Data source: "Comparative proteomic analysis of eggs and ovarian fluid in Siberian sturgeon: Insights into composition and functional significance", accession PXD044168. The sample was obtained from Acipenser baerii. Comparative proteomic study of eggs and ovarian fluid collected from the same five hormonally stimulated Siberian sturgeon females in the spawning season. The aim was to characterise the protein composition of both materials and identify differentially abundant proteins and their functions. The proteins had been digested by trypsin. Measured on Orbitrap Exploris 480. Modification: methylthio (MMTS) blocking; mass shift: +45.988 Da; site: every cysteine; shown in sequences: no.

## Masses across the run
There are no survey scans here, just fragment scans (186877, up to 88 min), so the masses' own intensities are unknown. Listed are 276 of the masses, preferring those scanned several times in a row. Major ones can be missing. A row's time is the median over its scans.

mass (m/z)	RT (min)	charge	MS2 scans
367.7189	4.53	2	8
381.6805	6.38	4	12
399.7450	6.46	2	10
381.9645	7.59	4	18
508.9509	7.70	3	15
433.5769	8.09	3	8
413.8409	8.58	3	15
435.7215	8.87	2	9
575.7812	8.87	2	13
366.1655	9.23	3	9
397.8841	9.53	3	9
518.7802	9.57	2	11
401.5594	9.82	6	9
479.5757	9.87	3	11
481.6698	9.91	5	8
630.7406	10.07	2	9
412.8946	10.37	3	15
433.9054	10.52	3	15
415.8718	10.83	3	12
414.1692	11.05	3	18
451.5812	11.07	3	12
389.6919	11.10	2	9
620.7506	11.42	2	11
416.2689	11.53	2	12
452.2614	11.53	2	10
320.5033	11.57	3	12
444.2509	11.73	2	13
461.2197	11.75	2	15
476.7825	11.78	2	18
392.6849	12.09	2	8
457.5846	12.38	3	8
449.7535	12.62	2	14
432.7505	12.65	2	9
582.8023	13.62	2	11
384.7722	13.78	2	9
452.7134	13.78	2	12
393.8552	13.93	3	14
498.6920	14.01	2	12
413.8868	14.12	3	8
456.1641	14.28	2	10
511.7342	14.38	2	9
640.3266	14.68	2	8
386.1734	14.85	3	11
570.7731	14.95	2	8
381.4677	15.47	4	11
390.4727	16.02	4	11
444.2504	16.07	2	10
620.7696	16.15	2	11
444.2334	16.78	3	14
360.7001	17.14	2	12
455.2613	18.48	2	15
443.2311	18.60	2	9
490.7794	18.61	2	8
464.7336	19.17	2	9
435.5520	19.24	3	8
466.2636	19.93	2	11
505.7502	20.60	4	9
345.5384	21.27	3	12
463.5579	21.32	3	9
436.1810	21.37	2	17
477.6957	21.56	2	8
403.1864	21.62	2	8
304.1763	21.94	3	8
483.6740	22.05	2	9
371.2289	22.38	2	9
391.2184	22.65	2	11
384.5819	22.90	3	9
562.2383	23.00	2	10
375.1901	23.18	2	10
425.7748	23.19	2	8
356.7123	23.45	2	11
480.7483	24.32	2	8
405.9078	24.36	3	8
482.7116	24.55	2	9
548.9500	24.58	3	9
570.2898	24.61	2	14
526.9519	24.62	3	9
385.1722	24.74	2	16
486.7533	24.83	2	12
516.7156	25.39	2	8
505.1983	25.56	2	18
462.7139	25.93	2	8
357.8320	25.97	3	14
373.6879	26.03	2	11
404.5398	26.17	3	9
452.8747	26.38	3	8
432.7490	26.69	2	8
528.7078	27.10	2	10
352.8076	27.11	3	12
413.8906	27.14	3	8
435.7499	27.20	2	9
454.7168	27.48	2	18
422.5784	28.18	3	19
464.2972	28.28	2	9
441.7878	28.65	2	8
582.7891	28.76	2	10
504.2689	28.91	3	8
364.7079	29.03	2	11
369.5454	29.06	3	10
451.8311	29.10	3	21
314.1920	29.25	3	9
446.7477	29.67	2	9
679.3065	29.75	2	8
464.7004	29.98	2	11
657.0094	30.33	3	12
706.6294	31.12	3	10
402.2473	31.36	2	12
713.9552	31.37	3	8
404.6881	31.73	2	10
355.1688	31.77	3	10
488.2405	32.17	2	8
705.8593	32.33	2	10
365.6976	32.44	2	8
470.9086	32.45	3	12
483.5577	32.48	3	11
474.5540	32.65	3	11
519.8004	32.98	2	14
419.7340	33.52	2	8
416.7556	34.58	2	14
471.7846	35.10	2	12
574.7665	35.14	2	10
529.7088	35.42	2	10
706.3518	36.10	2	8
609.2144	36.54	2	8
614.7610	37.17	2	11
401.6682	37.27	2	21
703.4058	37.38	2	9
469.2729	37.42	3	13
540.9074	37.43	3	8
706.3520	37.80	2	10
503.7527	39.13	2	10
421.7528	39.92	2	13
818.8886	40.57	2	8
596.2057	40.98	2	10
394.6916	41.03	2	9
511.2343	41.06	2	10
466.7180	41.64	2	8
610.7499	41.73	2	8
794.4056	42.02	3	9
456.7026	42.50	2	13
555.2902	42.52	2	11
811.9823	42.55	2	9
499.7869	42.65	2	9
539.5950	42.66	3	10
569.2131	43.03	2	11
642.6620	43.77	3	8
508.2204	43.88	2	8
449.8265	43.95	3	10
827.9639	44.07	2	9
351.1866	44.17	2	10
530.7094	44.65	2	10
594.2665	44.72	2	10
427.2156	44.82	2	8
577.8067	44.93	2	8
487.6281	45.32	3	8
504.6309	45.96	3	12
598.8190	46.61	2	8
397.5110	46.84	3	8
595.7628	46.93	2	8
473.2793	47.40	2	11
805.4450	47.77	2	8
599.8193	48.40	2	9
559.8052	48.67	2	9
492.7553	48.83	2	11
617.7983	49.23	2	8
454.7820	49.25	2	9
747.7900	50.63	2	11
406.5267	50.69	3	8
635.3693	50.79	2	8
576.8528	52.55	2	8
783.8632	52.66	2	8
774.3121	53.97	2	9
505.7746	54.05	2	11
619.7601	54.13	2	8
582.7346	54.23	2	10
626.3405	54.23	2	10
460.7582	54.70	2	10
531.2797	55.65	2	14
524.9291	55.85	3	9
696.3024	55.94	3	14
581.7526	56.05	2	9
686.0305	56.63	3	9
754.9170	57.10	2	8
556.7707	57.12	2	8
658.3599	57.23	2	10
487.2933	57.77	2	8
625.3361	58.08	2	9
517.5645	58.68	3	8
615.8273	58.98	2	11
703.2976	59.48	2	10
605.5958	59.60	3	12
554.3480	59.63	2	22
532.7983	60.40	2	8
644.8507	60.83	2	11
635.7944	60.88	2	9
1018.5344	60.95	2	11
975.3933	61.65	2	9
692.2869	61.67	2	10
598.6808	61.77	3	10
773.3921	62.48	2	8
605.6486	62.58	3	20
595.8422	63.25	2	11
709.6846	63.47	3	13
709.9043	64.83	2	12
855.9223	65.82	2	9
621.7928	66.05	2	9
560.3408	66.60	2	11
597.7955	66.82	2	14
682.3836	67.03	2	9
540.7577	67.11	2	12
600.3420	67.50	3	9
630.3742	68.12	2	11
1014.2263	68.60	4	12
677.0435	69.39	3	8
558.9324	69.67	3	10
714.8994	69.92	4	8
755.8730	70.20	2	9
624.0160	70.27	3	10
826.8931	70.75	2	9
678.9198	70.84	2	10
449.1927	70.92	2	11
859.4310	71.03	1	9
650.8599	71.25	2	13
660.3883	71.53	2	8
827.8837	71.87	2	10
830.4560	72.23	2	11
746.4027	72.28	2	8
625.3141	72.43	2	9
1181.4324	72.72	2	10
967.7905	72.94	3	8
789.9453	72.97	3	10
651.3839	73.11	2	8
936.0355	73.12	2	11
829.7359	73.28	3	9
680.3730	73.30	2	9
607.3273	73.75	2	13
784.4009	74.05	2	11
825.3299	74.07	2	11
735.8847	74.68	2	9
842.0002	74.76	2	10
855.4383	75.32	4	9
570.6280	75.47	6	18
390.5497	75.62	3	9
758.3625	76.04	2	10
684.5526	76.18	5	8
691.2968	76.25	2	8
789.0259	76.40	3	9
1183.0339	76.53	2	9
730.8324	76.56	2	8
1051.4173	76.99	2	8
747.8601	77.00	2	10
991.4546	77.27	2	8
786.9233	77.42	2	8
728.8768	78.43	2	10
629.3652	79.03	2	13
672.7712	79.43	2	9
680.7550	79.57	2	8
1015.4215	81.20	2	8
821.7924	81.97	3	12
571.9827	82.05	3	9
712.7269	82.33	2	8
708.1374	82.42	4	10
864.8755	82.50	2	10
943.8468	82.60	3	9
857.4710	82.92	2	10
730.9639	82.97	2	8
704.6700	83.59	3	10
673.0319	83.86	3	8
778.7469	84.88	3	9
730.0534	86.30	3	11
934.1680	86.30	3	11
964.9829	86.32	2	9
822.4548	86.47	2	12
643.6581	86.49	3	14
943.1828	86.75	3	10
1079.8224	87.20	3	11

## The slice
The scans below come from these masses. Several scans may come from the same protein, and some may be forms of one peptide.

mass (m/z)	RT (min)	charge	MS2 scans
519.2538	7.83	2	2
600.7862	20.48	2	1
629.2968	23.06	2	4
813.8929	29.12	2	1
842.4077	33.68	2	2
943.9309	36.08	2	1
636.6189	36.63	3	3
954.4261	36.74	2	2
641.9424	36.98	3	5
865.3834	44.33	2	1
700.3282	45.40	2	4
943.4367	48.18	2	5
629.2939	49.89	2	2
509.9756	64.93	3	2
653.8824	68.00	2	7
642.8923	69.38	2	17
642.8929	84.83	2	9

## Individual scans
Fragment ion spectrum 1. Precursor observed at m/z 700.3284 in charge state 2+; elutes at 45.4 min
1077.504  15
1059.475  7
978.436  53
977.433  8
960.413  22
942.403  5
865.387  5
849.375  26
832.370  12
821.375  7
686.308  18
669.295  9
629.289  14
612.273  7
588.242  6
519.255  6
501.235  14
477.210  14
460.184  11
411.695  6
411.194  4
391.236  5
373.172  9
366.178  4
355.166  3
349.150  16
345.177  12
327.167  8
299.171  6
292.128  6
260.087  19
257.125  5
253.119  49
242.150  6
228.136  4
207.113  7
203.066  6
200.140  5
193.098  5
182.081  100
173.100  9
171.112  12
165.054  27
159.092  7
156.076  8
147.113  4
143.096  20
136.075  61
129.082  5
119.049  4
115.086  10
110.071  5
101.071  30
Match: SDGLQQGYQVAAY (secure, 99%)
Protein: Vitellogenin (E1AW13, Acipenser baerii)
Assigned peaks: 182.081 is y1; 253.119 is y2; 203.066 is b2; 260.087 is b3; 373.172 is b4; 501.235 is b5; 629.289 is b6; 686.308 is b7; 849.375 is b8; 977.433 is b9; 960.413 is b9-NH3; 1059.475 is b10-NH3; 345.177 is a4; 821.375 is a8; 171.112 is int GL; 200.140 is int QV-CO; 228.136 is int QV; 242.150 is int LQ; 257.125 is int QQ; 292.128 is int YQ; 299.171 is int GLQ; 349.150 is int QGY; 477.210 is int QQGY; 101.071 is imm Q; 136.075 is imm Y

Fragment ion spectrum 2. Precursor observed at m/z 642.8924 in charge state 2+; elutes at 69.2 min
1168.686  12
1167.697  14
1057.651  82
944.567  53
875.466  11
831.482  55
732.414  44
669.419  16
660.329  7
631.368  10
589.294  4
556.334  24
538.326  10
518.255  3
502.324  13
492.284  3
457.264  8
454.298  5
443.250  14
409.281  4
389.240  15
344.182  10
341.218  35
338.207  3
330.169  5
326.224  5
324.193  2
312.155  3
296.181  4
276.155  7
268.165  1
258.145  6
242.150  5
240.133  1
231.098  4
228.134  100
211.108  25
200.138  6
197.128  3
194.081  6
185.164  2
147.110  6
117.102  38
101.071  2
Match: VQLLVTEIIEK (secure, 99%)
Protein: Vitellogenin (E1AW13, Acipenser baerii)
Assigned peaks: 147.110 is y1; 276.155 is y2; 389.240 is y3; 502.324 is y4; 631.368 is y5; 732.414 is y6; 831.482 is y7; 944.567 is y8; 1057.651 is y9; 228.134 is b2; 341.218 is b3; 454.298 is b4; 258.145 is y2-H2O; 1167.697 is y10-H2O; 1168.686 is y10-NH3; 211.108 is b2-NH3; 324.193 is b3-NH3; 200.138 is a2; 231.098 is int TE; 242.150 is int QL; 312.155 is int VTE-H2O; 330.169 is int VTE; 344.182 is int TEI; 443.250 is int LVTE; 457.264 is int TEII; 101.071 is imm Q

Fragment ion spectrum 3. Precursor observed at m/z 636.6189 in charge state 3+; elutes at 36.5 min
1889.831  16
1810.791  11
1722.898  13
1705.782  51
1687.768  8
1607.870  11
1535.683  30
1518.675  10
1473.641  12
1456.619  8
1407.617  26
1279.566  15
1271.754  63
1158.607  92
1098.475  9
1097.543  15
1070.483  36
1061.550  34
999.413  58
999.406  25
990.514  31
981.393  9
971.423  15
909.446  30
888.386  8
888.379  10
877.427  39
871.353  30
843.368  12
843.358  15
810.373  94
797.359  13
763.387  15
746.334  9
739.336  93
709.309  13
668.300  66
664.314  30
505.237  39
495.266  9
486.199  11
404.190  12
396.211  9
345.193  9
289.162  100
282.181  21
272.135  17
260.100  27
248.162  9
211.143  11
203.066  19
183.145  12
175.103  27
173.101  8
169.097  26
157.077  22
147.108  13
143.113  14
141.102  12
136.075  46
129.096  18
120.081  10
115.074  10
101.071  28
Match: none found

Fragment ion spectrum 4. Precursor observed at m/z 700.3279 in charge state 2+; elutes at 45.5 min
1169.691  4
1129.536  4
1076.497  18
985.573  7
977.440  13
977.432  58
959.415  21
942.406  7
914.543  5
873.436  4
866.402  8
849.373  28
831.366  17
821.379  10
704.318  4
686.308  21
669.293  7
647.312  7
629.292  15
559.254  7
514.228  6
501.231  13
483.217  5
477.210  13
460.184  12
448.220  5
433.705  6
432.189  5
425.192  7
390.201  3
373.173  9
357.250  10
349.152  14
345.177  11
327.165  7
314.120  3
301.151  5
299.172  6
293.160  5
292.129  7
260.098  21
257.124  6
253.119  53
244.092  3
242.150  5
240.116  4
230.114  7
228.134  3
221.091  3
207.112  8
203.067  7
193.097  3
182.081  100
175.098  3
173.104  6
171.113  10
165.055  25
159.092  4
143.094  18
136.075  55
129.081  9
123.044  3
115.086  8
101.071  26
The same precursor as scan 1 and at about the same time. The peaks in common include that scan's b4, b5, b6, b7, b8, b9, y1 and y2.
Match: SDGLQQGYQVAAY (secure, 99%)
Protein: Vitellogenin (E1AW13, Acipenser baerii)
Assigned peaks: 182.081 is y1; 253.119 is y2; 203.067 is b2; 373.173 is b4; 501.231 is b5; 629.292 is b6; 686.308 is b7; 849.373 is b8; 977.432 is b9; 1076.497 is b10; 483.217 is b5-H2O; 669.293 is b7-NH3; 831.366 is b8-H2O; 959.415 is b9-H2O; 1129.536 is b11-H2O; 345.177 is a4; 821.379 is a8; 171.113 is int GL; 193.097 is int GY-CO; 221.091 is int GY; 228.134 is int QV; 242.150 is int LQ; 257.124 is int QQ; 292.129 is int YQ; 299.172 is int GLQ; 349.152 is int QGY; 448.220 is int GYQV; 477.210 is int QQGY; 101.071 is imm Q; 136.075 is imm Y

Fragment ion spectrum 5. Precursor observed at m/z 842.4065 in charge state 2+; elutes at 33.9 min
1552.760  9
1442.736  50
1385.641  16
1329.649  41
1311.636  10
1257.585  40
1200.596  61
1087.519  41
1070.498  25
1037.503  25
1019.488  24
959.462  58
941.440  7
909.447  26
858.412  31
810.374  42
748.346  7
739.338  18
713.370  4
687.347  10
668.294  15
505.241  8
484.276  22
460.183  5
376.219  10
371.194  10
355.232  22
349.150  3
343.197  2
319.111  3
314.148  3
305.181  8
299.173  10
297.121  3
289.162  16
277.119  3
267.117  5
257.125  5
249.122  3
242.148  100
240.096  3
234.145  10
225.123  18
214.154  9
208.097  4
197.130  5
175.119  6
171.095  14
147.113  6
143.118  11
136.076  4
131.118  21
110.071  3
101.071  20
Match: GLQQGYQVAAYTDNR (secure, 99%)
Protein: Vitellogenin (E1AW13, Acipenser baerii)
Assigned peaks: 175.119 is y1; 289.162 is y2; 505.241 is y4; 668.294 is y5; 739.338 is y6; 810.374 is y7; 909.447 is y8; 1037.503 is y9; 1257.585 is y11; 1385.641 is y12; 299.173 is b3; 1019.488 is y9-H2O; 748.346 is y13-H2O 2+; 143.118 is a2; 242.148 is int VAA; 314.148 is int QQG; 349.150 is int QGY; 101.071 is imm Q; 136.076 is imm Y

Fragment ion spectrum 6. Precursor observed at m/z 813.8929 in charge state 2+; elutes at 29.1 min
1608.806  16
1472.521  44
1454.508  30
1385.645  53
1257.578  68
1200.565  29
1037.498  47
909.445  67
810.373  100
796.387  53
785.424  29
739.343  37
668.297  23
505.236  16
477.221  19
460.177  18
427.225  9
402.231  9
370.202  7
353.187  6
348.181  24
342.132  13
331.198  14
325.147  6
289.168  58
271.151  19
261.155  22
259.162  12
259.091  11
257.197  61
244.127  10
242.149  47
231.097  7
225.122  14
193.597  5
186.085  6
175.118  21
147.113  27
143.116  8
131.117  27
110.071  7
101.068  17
Compared with scan 5, this peptide measures about 57.03 Da lighter. Shared peaks include scan 5's y4, y5, y6, y7, y8, y9, y11 and y12. Moved by the same mass: that scan's b3 to 242.149 (b2 here).
Match: LQQGYQVAAYTDNR (secure, 99%)
Protein: Vitellogenin (E1AW13, Acipenser baerii)
Assigned peaks: 175.118 is y1; 505.236 is y4; 668.297 is y5; 739.343 is y6; 810.373 is y7; 909.445 is y8; 1037.498 is y9; 1200.565 is y10; 1257.578 is y11; 1385.645 is y12; 242.149 is b2; 370.202 is b3; 427.225 is b4; 271.151 is y2-H2O; 225.122 is b2-NH3; 353.187 is b3-NH3; 186.085 is int QG

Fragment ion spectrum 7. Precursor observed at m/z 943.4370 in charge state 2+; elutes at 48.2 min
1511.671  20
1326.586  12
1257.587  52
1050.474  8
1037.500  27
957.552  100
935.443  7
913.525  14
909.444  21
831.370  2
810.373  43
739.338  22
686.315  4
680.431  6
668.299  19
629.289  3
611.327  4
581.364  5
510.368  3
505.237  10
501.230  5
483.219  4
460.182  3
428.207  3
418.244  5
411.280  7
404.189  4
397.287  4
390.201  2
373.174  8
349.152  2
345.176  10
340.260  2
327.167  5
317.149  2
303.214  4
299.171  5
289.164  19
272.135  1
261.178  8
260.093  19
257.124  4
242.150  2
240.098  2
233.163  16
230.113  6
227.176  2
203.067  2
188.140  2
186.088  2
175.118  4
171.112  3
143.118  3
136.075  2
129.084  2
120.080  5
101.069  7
Relative to scan 5, this peptide measures about 202.06 Da heavier. The peaks in common include scan 5's y2, y4, y5, y6, y7, y8, y9 and y11. Shifted by that mass: that scan's b3 to 501.230 (b5 here).
Match: SDGLQQGYQVAAYTDNR (secure, 99%)
Protein: Vitellogenin (E1AW13, Acipenser baerii)
Assigned peaks: 175.118 is y1; 289.164 is y2; 404.189 is y3; 505.237 is y4; 668.299 is y5; 739.338 is y6; 810.373 is y7; 909.444 is y8; 1037.500 is y9; 1257.587 is y11; 203.067 is b2; 373.174 is b4; 501.230 is b5; 629.289 is b6; 686.315 is b7; 272.135 is y2-NH3; 483.219 is b5-H2O; 831.370 is b8-H2O; 345.176 is a4; 143.118 is int GL-CO; 171.112 is int GL; 186.088 is int QG; 242.150 is int LQ; 257.124 is int QQ; 299.171 is int GLQ; 349.152 is int QGY; 136.075 is imm Y

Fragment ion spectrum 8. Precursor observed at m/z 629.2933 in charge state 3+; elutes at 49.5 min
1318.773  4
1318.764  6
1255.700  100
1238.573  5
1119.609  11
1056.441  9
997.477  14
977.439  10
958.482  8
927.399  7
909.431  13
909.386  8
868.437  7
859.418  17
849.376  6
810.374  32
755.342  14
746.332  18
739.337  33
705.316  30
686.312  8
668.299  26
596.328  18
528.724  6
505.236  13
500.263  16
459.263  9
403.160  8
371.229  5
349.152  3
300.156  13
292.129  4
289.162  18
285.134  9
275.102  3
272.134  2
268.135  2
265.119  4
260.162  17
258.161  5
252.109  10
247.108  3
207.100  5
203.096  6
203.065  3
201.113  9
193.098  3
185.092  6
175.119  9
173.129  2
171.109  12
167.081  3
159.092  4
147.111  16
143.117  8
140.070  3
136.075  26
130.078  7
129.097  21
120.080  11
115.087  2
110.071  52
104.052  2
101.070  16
Same neutral mass as scan 7, in a different charge state. The peaks in common include that scan's b2, b7, y1, y2, y4, y5, y6 and y7.
Match: SDGLQQGYQVAAYTDNR (secure, 99%)
Protein: Vitellogenin (E1AW13, Acipenser baerii)
Assigned peaks: 175.119 is y1; 289.162 is y2; 505.236 is y4; 668.299 is y5; 739.337 is y6; 810.374 is y7; 203.065 is b2; 686.312 is b7; 849.376 is b8; 977.439 is b9; 272.134 is y2-NH3; 349.152 is int QGY; 101.070 is imm Q; 136.075 is imm Y
Likely also present: VAEVLDMPPMR, 2+, precursor 629.32. Ions: 300.156 is b3; 500.263 is y4; 746.332 is y6; 859.418 is y7; 958.482 is y8

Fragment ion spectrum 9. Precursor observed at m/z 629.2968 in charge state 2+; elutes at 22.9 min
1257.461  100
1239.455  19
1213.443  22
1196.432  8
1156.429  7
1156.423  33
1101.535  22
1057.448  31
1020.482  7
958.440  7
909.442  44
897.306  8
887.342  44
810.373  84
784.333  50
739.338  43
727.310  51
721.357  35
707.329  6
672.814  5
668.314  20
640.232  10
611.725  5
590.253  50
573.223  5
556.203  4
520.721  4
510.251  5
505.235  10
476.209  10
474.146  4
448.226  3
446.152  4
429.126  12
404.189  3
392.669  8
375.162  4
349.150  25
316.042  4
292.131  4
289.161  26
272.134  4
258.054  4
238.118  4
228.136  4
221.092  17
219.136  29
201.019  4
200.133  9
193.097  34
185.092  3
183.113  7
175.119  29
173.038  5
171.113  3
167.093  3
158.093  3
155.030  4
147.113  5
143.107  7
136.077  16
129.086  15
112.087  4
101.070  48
Against scan 6, this peptide measures about 369.19 Da lighter. Recurring here: that scan's y1, y4, y6, y7 and y8.
Match: GYQVAAYTDNR (secure, 99%)
Protein: Vitellogenin (E1AW13, Acipenser baerii)
Assigned peaks: 175.119 is y1; 289.161 is y2; 404.189 is y3; 505.235 is y4; 739.338 is y6; 810.373 is y7; 909.442 is y8; 221.092 is b2; 349.150 is b3; 158.093 is y1-NH3; 272.134 is y2-NH3; 1020.482 is y9-NH3; 510.251 is y9-H2O 2+; 193.097 is a2; 101.070 is imm Q; 112.087 is imm R-NH3; 136.077 is imm Y

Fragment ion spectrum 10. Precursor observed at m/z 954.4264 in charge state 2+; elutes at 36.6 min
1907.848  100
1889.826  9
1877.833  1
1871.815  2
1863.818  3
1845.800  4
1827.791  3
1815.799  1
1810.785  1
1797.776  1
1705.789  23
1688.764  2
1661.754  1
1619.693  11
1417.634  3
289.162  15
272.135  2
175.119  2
Match: SDGLQQGYQVAAYTDNR + a sodium ion in place of a proton (+21.982 Da) (site open) (uncertain, 40%)
Protein: Vitellogenin (E1AW13, Acipenser baerii), if the peptide is right
Assigned peaks: 175.119 is y1; 289.162 is y2; 1619.693 is b15; 272.135 is y2-NH3; 1907.848 is prec

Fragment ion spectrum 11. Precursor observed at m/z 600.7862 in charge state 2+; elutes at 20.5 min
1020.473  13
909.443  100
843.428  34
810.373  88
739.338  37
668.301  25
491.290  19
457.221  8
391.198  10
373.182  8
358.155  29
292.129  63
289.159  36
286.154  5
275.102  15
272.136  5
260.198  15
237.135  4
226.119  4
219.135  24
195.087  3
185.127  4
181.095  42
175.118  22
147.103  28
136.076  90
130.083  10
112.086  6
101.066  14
Relative to scan 9, this peptide measures about 57.02 Da lighter. The peaks in common include that scan's y1, y2, y6, y7 and y8. Shifted by that mass: scan 9's b3 to 292.129 (b2 here).
Match: YQVAAYTDNR (secure, 99%)
Protein: Vitellogenin (E1AW13, Acipenser baerii)
Assigned peaks: 175.118 is y1; 289.159 is y2; 668.301 is y5; 739.338 is y6; 810.373 is y7; 909.443 is y8; 292.129 is b2; 391.198 is b3; 272.136 is y2-NH3; 1020.473 is y9-NH3; 275.102 is b2-NH3; 112.086 is imm R-NH3; 136.076 is imm Y

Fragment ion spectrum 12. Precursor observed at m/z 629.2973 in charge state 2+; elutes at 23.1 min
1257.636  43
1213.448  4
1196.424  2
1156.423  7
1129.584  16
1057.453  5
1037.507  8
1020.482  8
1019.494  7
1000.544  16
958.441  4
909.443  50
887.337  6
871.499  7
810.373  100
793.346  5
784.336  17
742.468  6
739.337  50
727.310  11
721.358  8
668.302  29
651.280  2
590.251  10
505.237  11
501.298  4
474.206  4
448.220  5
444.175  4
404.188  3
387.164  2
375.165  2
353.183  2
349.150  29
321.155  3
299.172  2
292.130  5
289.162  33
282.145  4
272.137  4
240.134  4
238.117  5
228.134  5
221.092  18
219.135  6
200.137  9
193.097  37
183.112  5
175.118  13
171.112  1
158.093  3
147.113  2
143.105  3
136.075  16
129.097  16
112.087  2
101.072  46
The same precursor as scan 9 and at about the same time. Shared peaks include that scan's b3, y1, y2, y3, y4, y6, y7 and y8.
Match: GYQVAAYTDNR (secure, 99%)
Protein: Vitellogenin (E1AW13, Acipenser baerii)
Assigned peaks: 175.118 is y1; 289.162 is y2; 404.188 is y3; 505.237 is y4; 668.302 is y5; 739.337 is y6; 810.373 is y7; 909.443 is y8; 1037.507 is y9; 221.092 is b2; 349.150 is b3; 448.220 is b4; 158.093 is y1-NH3; 272.137 is y2-NH3; 387.164 is y3-NH3; 793.346 is y7-NH3; 1019.494 is y9-H2O; 1020.482 is y9-NH3; 193.097 is a2; 321.155 is a3; 171.112 is int VA; 200.137 is int QV-CO; 228.134 is int QV; 292.130 is int YQ; 299.172 is int QVA; 101.072 is imm Q; 112.087 is imm R-NH3; 136.075 is imm Y

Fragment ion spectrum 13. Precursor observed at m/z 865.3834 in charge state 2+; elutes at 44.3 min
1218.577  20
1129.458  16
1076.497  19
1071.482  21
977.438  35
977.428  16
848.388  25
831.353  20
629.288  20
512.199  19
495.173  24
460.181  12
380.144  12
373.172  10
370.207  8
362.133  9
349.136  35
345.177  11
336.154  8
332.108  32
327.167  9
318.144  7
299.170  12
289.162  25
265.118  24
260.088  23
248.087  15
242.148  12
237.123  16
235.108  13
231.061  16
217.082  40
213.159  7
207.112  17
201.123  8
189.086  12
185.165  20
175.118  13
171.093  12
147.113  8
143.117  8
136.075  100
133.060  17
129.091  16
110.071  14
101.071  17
Compared with scan 8, the neutral mass is about 156.11 Da lighter. Recurring here: that scan's b9. Shifted by that mass: scan 8's y2 to 133.060 (y1 here), y4 to 349.136 (y3 here), y5 to 512.199 (y4 here).
Match: SDGLQQGYQVAAYTDN (secure, 99%)
Protein: Vitellogenin (E1AW13, Acipenser baerii)
Assigned peaks: 133.060 is y1; 248.087 is y2; 349.136 is y3; 512.199 is y4; 260.088 is b3; 373.172 is b4; 629.288 is b6; 977.428 is b9; 1076.497 is b10; 1218.577 is b12; 231.061 is y2-NH3; 332.108 is y3-NH3; 495.173 is y4-NH3; 831.353 is b8-H2O; 345.177 is a4; 189.086 is int TD-CO; 207.112 is int AY-CO; 217.082 is int TD; 235.108 is int AY; 237.123 is int YT-CO; 242.148 is int LQ; 265.118 is int YT; 299.170 is int GLQ; 318.144 is int AYT-H2O; 336.154 is int AYT; 362.133 is int YTD-H2O; 370.207 is int LQQ; 380.144 is int YTD; 101.071 is imm Q; 136.075 is imm Y

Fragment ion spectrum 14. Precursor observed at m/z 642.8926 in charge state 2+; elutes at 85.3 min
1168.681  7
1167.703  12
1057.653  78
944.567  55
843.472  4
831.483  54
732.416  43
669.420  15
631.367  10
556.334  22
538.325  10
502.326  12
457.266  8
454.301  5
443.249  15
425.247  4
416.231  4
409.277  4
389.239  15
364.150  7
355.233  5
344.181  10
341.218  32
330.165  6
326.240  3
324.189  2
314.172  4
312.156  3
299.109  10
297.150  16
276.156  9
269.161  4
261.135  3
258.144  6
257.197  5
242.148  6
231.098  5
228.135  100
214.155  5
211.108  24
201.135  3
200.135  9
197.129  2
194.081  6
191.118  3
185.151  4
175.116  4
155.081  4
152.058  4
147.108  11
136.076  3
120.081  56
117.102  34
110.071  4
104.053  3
Same precursor as scan 2, but 16 min later. The peaks in common include that scan's y2, y3, y4, y5, y6, y7, y8 and y9.
Match: VQLLVTEIIEK (secure, 99%)
Protein: Vitellogenin (E1AW13, Acipenser baerii)
Assigned peaks: 276.156 is y2; 389.239 is y3; 502.326 is y4; 631.367 is y5; 732.416 is y6; 831.483 is y7; 944.567 is y8; 1057.653 is y9; 228.135 is b2; 341.218 is b3; 454.301 is b4; 258.144 is y2-H2O; 1167.703 is y10-H2O; 1168.681 is y10-NH3; 211.108 is b2-NH3; 324.189 is b3-NH3; 231.098 is int TE; 312.156 is int VTE-H2O; 330.165 is int VTE; 344.181 is int TEI; 355.233 is int QLL; 443.249 is int LVTE; 457.266 is int TEII

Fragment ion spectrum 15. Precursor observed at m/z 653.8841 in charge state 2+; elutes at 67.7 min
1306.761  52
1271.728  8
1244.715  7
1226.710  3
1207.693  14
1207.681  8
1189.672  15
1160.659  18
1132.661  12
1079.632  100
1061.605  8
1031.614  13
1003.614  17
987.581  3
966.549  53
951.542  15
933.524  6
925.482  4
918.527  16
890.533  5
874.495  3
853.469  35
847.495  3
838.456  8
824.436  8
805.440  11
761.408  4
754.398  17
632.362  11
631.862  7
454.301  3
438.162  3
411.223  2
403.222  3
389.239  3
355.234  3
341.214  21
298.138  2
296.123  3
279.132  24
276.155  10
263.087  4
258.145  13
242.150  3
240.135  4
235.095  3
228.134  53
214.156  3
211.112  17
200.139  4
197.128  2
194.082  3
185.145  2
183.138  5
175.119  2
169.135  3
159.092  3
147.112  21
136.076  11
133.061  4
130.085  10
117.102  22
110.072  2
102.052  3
Compared with scan 14, the neutral mass is about 21.98 Da heavier. Recurring here: that scan's b2, b3, b4, y2 and y3. Moved by the same mass: scan 14's y6 to 754.398, y7 to 853.469, y8 to 966.549, y9 to 1079.632.
Match: VQLLVTEIIEK + a sodium ion in place of a proton (+21.982 Da) (site open) (probable, 90%)
Protein: Vitellogenin (E1AW13, Acipenser baerii)
Assigned peaks: 147.112 is y1; 276.155 is y2; 389.239 is y3; 754.398 is y6; 853.469 is y7; 966.549 is y8; 1079.632 is y9; 1207.693 is y10; 228.134 is b2; 341.214 is b3; 454.301 is b4; 805.440 is b7; 918.527 is b8; 1031.614 is b9; 1160.659 is b10; 130.085 is y1-NH3; 258.145 is y2-H2O; 1189.672 is y10-H2O; 200.139 is a2; 890.533 is a8; 1003.614 is a9; 1132.661 is a10; 1306.761 is prec; 214.156 is int QL-CO; 242.150 is int QL; 355.234 is int QLL

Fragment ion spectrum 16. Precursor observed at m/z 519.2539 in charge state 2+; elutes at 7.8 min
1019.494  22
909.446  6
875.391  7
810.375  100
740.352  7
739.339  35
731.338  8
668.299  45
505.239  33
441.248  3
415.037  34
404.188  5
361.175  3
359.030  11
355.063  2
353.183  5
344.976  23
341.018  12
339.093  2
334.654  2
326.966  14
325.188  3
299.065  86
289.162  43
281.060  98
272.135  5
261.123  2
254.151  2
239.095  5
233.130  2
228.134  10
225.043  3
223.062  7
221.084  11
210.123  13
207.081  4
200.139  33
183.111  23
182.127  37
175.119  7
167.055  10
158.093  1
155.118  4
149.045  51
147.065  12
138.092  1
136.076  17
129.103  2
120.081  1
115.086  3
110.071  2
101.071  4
Against scan 11, the neutral mass is about 163.06 Da lighter. Shared peaks include that scan's y1, y2, y5, y6, y7 and y8. Shifted by that mass: scan 11's b3 to 228.134 (b2 here).
Match: QVAAYTDNR (secure, 99%)
Protein: Vitellogenin (E1AW13, Acipenser baerii)
Assigned peaks: 175.119 is y1; 289.162 is y2; 404.188 is y3; 505.239 is y4; 668.299 is y5; 334.654 is y5 2+; 739.339 is y6; 810.375 is y7; 909.446 is y8; 228.134 is b2; 158.093 is y1-NH3; 272.135 is y2-NH3; 210.123 is b2-H2O; 353.183 is b4-NH3; 731.338 is b7-H2O; 101.071 is a1; 200.139 is a2; 136.076 is imm Y

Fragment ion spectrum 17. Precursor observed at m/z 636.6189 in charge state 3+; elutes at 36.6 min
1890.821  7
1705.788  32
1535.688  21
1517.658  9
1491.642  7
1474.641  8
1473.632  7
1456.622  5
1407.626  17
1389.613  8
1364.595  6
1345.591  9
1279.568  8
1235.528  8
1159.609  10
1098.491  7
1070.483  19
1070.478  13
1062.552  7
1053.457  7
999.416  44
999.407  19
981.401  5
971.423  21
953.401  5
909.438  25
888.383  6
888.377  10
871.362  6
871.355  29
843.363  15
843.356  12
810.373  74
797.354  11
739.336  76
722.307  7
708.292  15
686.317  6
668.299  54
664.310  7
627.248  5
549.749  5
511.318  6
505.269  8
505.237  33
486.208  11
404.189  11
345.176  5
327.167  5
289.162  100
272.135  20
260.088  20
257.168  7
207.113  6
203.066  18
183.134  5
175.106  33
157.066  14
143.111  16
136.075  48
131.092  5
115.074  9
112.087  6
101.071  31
Match: unknown

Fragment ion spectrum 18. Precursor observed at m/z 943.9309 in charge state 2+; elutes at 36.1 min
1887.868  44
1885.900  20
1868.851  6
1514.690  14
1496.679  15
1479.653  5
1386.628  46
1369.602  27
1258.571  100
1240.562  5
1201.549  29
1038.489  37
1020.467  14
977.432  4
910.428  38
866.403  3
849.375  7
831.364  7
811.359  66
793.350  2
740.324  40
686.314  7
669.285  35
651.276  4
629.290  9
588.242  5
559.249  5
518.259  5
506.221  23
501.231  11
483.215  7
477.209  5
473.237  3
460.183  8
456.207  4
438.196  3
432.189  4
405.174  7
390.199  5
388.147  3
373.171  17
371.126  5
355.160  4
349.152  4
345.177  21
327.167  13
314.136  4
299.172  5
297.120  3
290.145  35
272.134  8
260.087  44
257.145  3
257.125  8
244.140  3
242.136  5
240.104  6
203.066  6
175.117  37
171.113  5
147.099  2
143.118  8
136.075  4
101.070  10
Against scan 7, this peptide measures about 0.99 Da heavier. Recurring here: scan 7's b2, b4, b5, b6, b7 and y1. Moved by the same mass: that scan's y2 to 290.145, y3 to 405.174, y4 to 506.221, y5 to 669.285, y6 to 740.324.
Match: SDGLQQGYQVAAYTDN[+0.9840]R (secure, 99%)
Protein: Vitellogenin (E1AW13, Acipenser baerii)
Assigned peaks: 175.117 is y1; 290.145 is y2; 405.174 is y3; 506.221 is y4; 669.285 is y5; 740.324 is y6; 811.359 is y7; 910.428 is y8; 1038.489 is y9; 1201.549 is y10; 1258.571 is y11; 1386.628 is y12; 1514.690 is y13; 203.066 is b2; 260.087 is b3; 373.171 is b4; 501.231 is b5; 629.290 is b6; 686.314 is b7; 849.375 is b8; 977.432 is b9; 272.134 is y2-H2O; 388.147 is y3-NH3; 651.276 is y5-H2O; 793.350 is y7-H2O; 1020.467 is y9-H2O; 1240.562 is y11-H2O; 1369.602 is y12-NH3; 1496.679 is y13-H2O; 355.160 is b4-H2O; 483.215 is b5-H2O; 831.364 is b8-H2O; 345.177 is a4; 473.237 is a5; 143.118 is int GL-CO; 171.113 is int GL; 257.125 is int QQ; 299.172 is int GLQ; 349.152 is int QGY; 477.209 is int QQGY; 101.070 is imm Q; 136.075 is imm Y

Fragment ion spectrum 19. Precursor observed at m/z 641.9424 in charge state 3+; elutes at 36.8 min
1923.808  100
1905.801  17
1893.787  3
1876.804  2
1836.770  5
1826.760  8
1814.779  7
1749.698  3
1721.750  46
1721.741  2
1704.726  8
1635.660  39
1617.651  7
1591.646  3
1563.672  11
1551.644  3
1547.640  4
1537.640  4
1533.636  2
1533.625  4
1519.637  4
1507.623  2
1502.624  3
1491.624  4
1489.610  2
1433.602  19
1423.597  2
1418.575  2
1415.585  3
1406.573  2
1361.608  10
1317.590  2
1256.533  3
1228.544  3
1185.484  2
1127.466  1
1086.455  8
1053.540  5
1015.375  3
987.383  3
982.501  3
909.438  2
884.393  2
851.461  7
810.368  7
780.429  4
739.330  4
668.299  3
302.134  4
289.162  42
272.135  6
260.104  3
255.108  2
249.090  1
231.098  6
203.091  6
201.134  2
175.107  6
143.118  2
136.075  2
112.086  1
Match: unassigned

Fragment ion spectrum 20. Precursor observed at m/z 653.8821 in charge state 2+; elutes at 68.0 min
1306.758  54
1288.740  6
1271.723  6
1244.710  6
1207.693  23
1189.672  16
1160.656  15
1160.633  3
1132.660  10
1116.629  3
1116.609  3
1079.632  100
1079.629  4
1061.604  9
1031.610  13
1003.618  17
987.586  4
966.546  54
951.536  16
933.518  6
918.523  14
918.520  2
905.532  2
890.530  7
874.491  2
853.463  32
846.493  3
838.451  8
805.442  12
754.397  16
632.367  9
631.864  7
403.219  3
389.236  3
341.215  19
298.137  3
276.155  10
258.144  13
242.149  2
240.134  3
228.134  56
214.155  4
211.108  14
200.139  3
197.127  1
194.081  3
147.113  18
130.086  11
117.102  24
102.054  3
Same precursor as scan 15 and at about the same time. Shared peaks include scan 15's y1, y2, y3, y6, y7, y8, y9 and y10.
Match: VQLLVTEIIEK, carrying a sodium ion in place of a proton (+21.982 Da) at an undetermined site (probable, 90%)
Protein: Vitellogenin (E1AW13, Acipenser baerii)
Assigned peaks: 147.113 is y1; 276.155 is y2; 389.236 is y3; 754.397 is y6; 853.463 is y7; 966.546 is y8; 1079.632 is y9; 1207.693 is y10; 228.134 is b2; 341.215 is b3; 805.442 is b7; 918.523 is b8; 1031.610 is b9; 1160.656 is b10; 130.086 is y1-NH3; 258.144 is y2-H2O; 1189.672 is y10-H2O; 211.108 is b2-NH3; 200.139 is a2; 890.530 is a8; 1003.618 is a9; 1132.660 is a10; 1306.758 is prec; 214.155 is int QL-CO; 242.149 is int QL; 102.054 is imm E

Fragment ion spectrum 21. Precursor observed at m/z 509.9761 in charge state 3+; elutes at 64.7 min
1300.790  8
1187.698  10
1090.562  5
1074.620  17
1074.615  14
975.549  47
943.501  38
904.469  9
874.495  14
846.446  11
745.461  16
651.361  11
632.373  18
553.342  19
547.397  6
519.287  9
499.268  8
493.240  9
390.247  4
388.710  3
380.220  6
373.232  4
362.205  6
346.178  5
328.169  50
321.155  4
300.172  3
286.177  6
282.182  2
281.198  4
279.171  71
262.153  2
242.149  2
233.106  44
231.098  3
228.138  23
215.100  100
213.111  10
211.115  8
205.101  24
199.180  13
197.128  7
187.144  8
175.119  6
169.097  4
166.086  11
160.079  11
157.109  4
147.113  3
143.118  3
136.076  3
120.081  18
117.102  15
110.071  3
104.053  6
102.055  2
Against scan 14, this peptide measures about 243.14 Da heavier. The peaks in common include that scan's b2. Moved by the same mass: scan 14's y2 to 519.287 (y4 here), y3 to 632.373 (y5 here), y4 to 745.461 (y6 here), y5 to 874.495 (y7 here), y6 to 975.549 (y8 here).
Match: VQLLVTEIIEKSR (secure, 99%)
Protein: Vitellogenin (E1AW13, Acipenser baerii)
Assigned peaks: 175.119 is y1; 262.153 is y2; 390.247 is y3; 519.287 is y4; 632.373 is y5; 745.461 is y6; 373.232 is y6 2+; 874.495 is y7; 975.549 is y8; 1074.615 is y9; 1187.698 is y10; 1300.790 is y11; 228.138 is b2; 157.109 is y1-H2O; 102.055 is imm E

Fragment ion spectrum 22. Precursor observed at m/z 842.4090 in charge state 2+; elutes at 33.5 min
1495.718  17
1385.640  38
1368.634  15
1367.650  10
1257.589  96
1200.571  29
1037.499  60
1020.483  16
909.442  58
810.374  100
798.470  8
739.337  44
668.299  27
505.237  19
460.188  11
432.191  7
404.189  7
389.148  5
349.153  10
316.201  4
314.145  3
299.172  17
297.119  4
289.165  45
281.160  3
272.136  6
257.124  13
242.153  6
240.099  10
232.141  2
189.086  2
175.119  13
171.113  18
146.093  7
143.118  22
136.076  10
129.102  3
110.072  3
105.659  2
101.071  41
The same precursor as scan 5 and at about the same time. Recurring here: scan 5's y4, y5, y6, y7, y8, y9, y11 and y12.
Match: GLQQGYQVAAYTDNR (secure, 99%)
Protein: Vitellogenin (E1AW13, Acipenser baerii)
Assigned peaks: 175.119 is y1; 289.165 is y2; 404.189 is y3; 505.237 is y4; 668.299 is y5; 739.337 is y6; 810.374 is y7; 909.442 is y8; 1037.499 is y9; 1200.571 is y10; 1257.589 is y11; 1385.640 is y12; 171.113 is b2; 299.172 is b3; 272.136 is y2-NH3; 1020.483 is y9-NH3; 281.160 is b3-H2O; 143.118 is a2; 257.124 is int QQ; 314.145 is int QQG; 349.153 is int QGY; 101.071 is imm Q; 136.076 is imm Y

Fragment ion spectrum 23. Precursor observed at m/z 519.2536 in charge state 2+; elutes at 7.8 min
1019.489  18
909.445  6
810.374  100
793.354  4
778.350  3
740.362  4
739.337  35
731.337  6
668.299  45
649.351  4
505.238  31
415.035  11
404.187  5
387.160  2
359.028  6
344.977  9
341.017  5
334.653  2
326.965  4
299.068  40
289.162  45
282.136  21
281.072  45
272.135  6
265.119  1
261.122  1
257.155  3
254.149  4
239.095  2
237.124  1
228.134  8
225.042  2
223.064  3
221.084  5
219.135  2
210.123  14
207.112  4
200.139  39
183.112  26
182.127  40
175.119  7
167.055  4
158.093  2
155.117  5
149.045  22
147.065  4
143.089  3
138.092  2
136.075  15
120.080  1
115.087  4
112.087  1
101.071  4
The same precursor as scan 16 and at about the same time. Recurring here: that scan's y2, y3, y4, y5, y5 2+, y6, y7 and y8.
Match: QVAAYTDNR (secure, 99%)
Protein: Vitellogenin (E1AW13, Acipenser baerii)
Assigned peaks: 175.119 is y1; 289.162 is y2; 404.187 is y3; 505.238 is y4; 668.299 is y5; 334.653 is y5 2+; 739.337 is y6; 810.374 is y7; 909.445 is y8; 228.134 is b2; 158.093 is y1-NH3; 272.135 is y2-NH3; 387.160 is y3-NH3; 793.354 is y7-NH3; 210.123 is b2-H2O; 731.337 is b7-H2O; 101.071 is a1; 200.139 is a2; 237.124 is int YT-CO; 265.119 is int YT; 112.087 is imm R-NH3; 136.075 is imm Y

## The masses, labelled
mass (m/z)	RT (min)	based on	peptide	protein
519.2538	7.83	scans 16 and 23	QVAAYTDNR	Vitellogenin (E1AW13)
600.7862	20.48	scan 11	YQVAAYTDNR	Vitellogenin (E1AW13)
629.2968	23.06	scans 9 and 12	GYQVAAYTDNR	Vitellogenin (E1AW13)
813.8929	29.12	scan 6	LQQGYQVAAYTDNR	Vitellogenin (E1AW13)
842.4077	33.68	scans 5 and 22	GLQQGYQVAAYTDNR	Vitellogenin (E1AW13)
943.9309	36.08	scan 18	SDGLQQGYQVAAYTDN[+0.9840]R	Vitellogenin (E1AW13)
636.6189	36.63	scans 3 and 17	no label	-
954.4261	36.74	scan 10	SDGLQQGYQVAAYTDNR plus a sodium ion in place of a proton (+21.982 Da), site not determined (only a guess)	Vitellogenin (E1AW13), if the peptide is right
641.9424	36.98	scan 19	no label	-
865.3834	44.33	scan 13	SDGLQQGYQVAAYTDN	Vitellogenin (E1AW13)
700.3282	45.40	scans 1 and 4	SDGLQQGYQVAAY	Vitellogenin (E1AW13)
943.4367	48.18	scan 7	SDGLQQGYQVAAYTDNR	Vitellogenin (E1AW13)
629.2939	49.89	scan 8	SDGLQQGYQVAAYTDNR	Vitellogenin (E1AW13)
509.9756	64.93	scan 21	VQLLVTEIIEKSR	Vitellogenin (E1AW13)
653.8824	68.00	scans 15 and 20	VQLLVTEIIEK plus a sodium ion in place of a proton (+21.982 Da), site not determined	Vitellogenin (E1AW13)
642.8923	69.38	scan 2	VQLLVTEIIEK	Vitellogenin (E1AW13)
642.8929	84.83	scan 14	VQLLVTEIIEK	Vitellogenin (E1AW13)

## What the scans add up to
- Scans 1, 2, 4, 5, 6, 7, 8, 9, 11, 12, 13, 14, 15, 16, 18, 20, 21, 22 and 23: 10 peptides of Vitellogenin (E1AW13, Acipenser baerii). These scans cover residues 1293-1309 and 1315-1327 of its 1669 residues. Scan 10 may belong here too.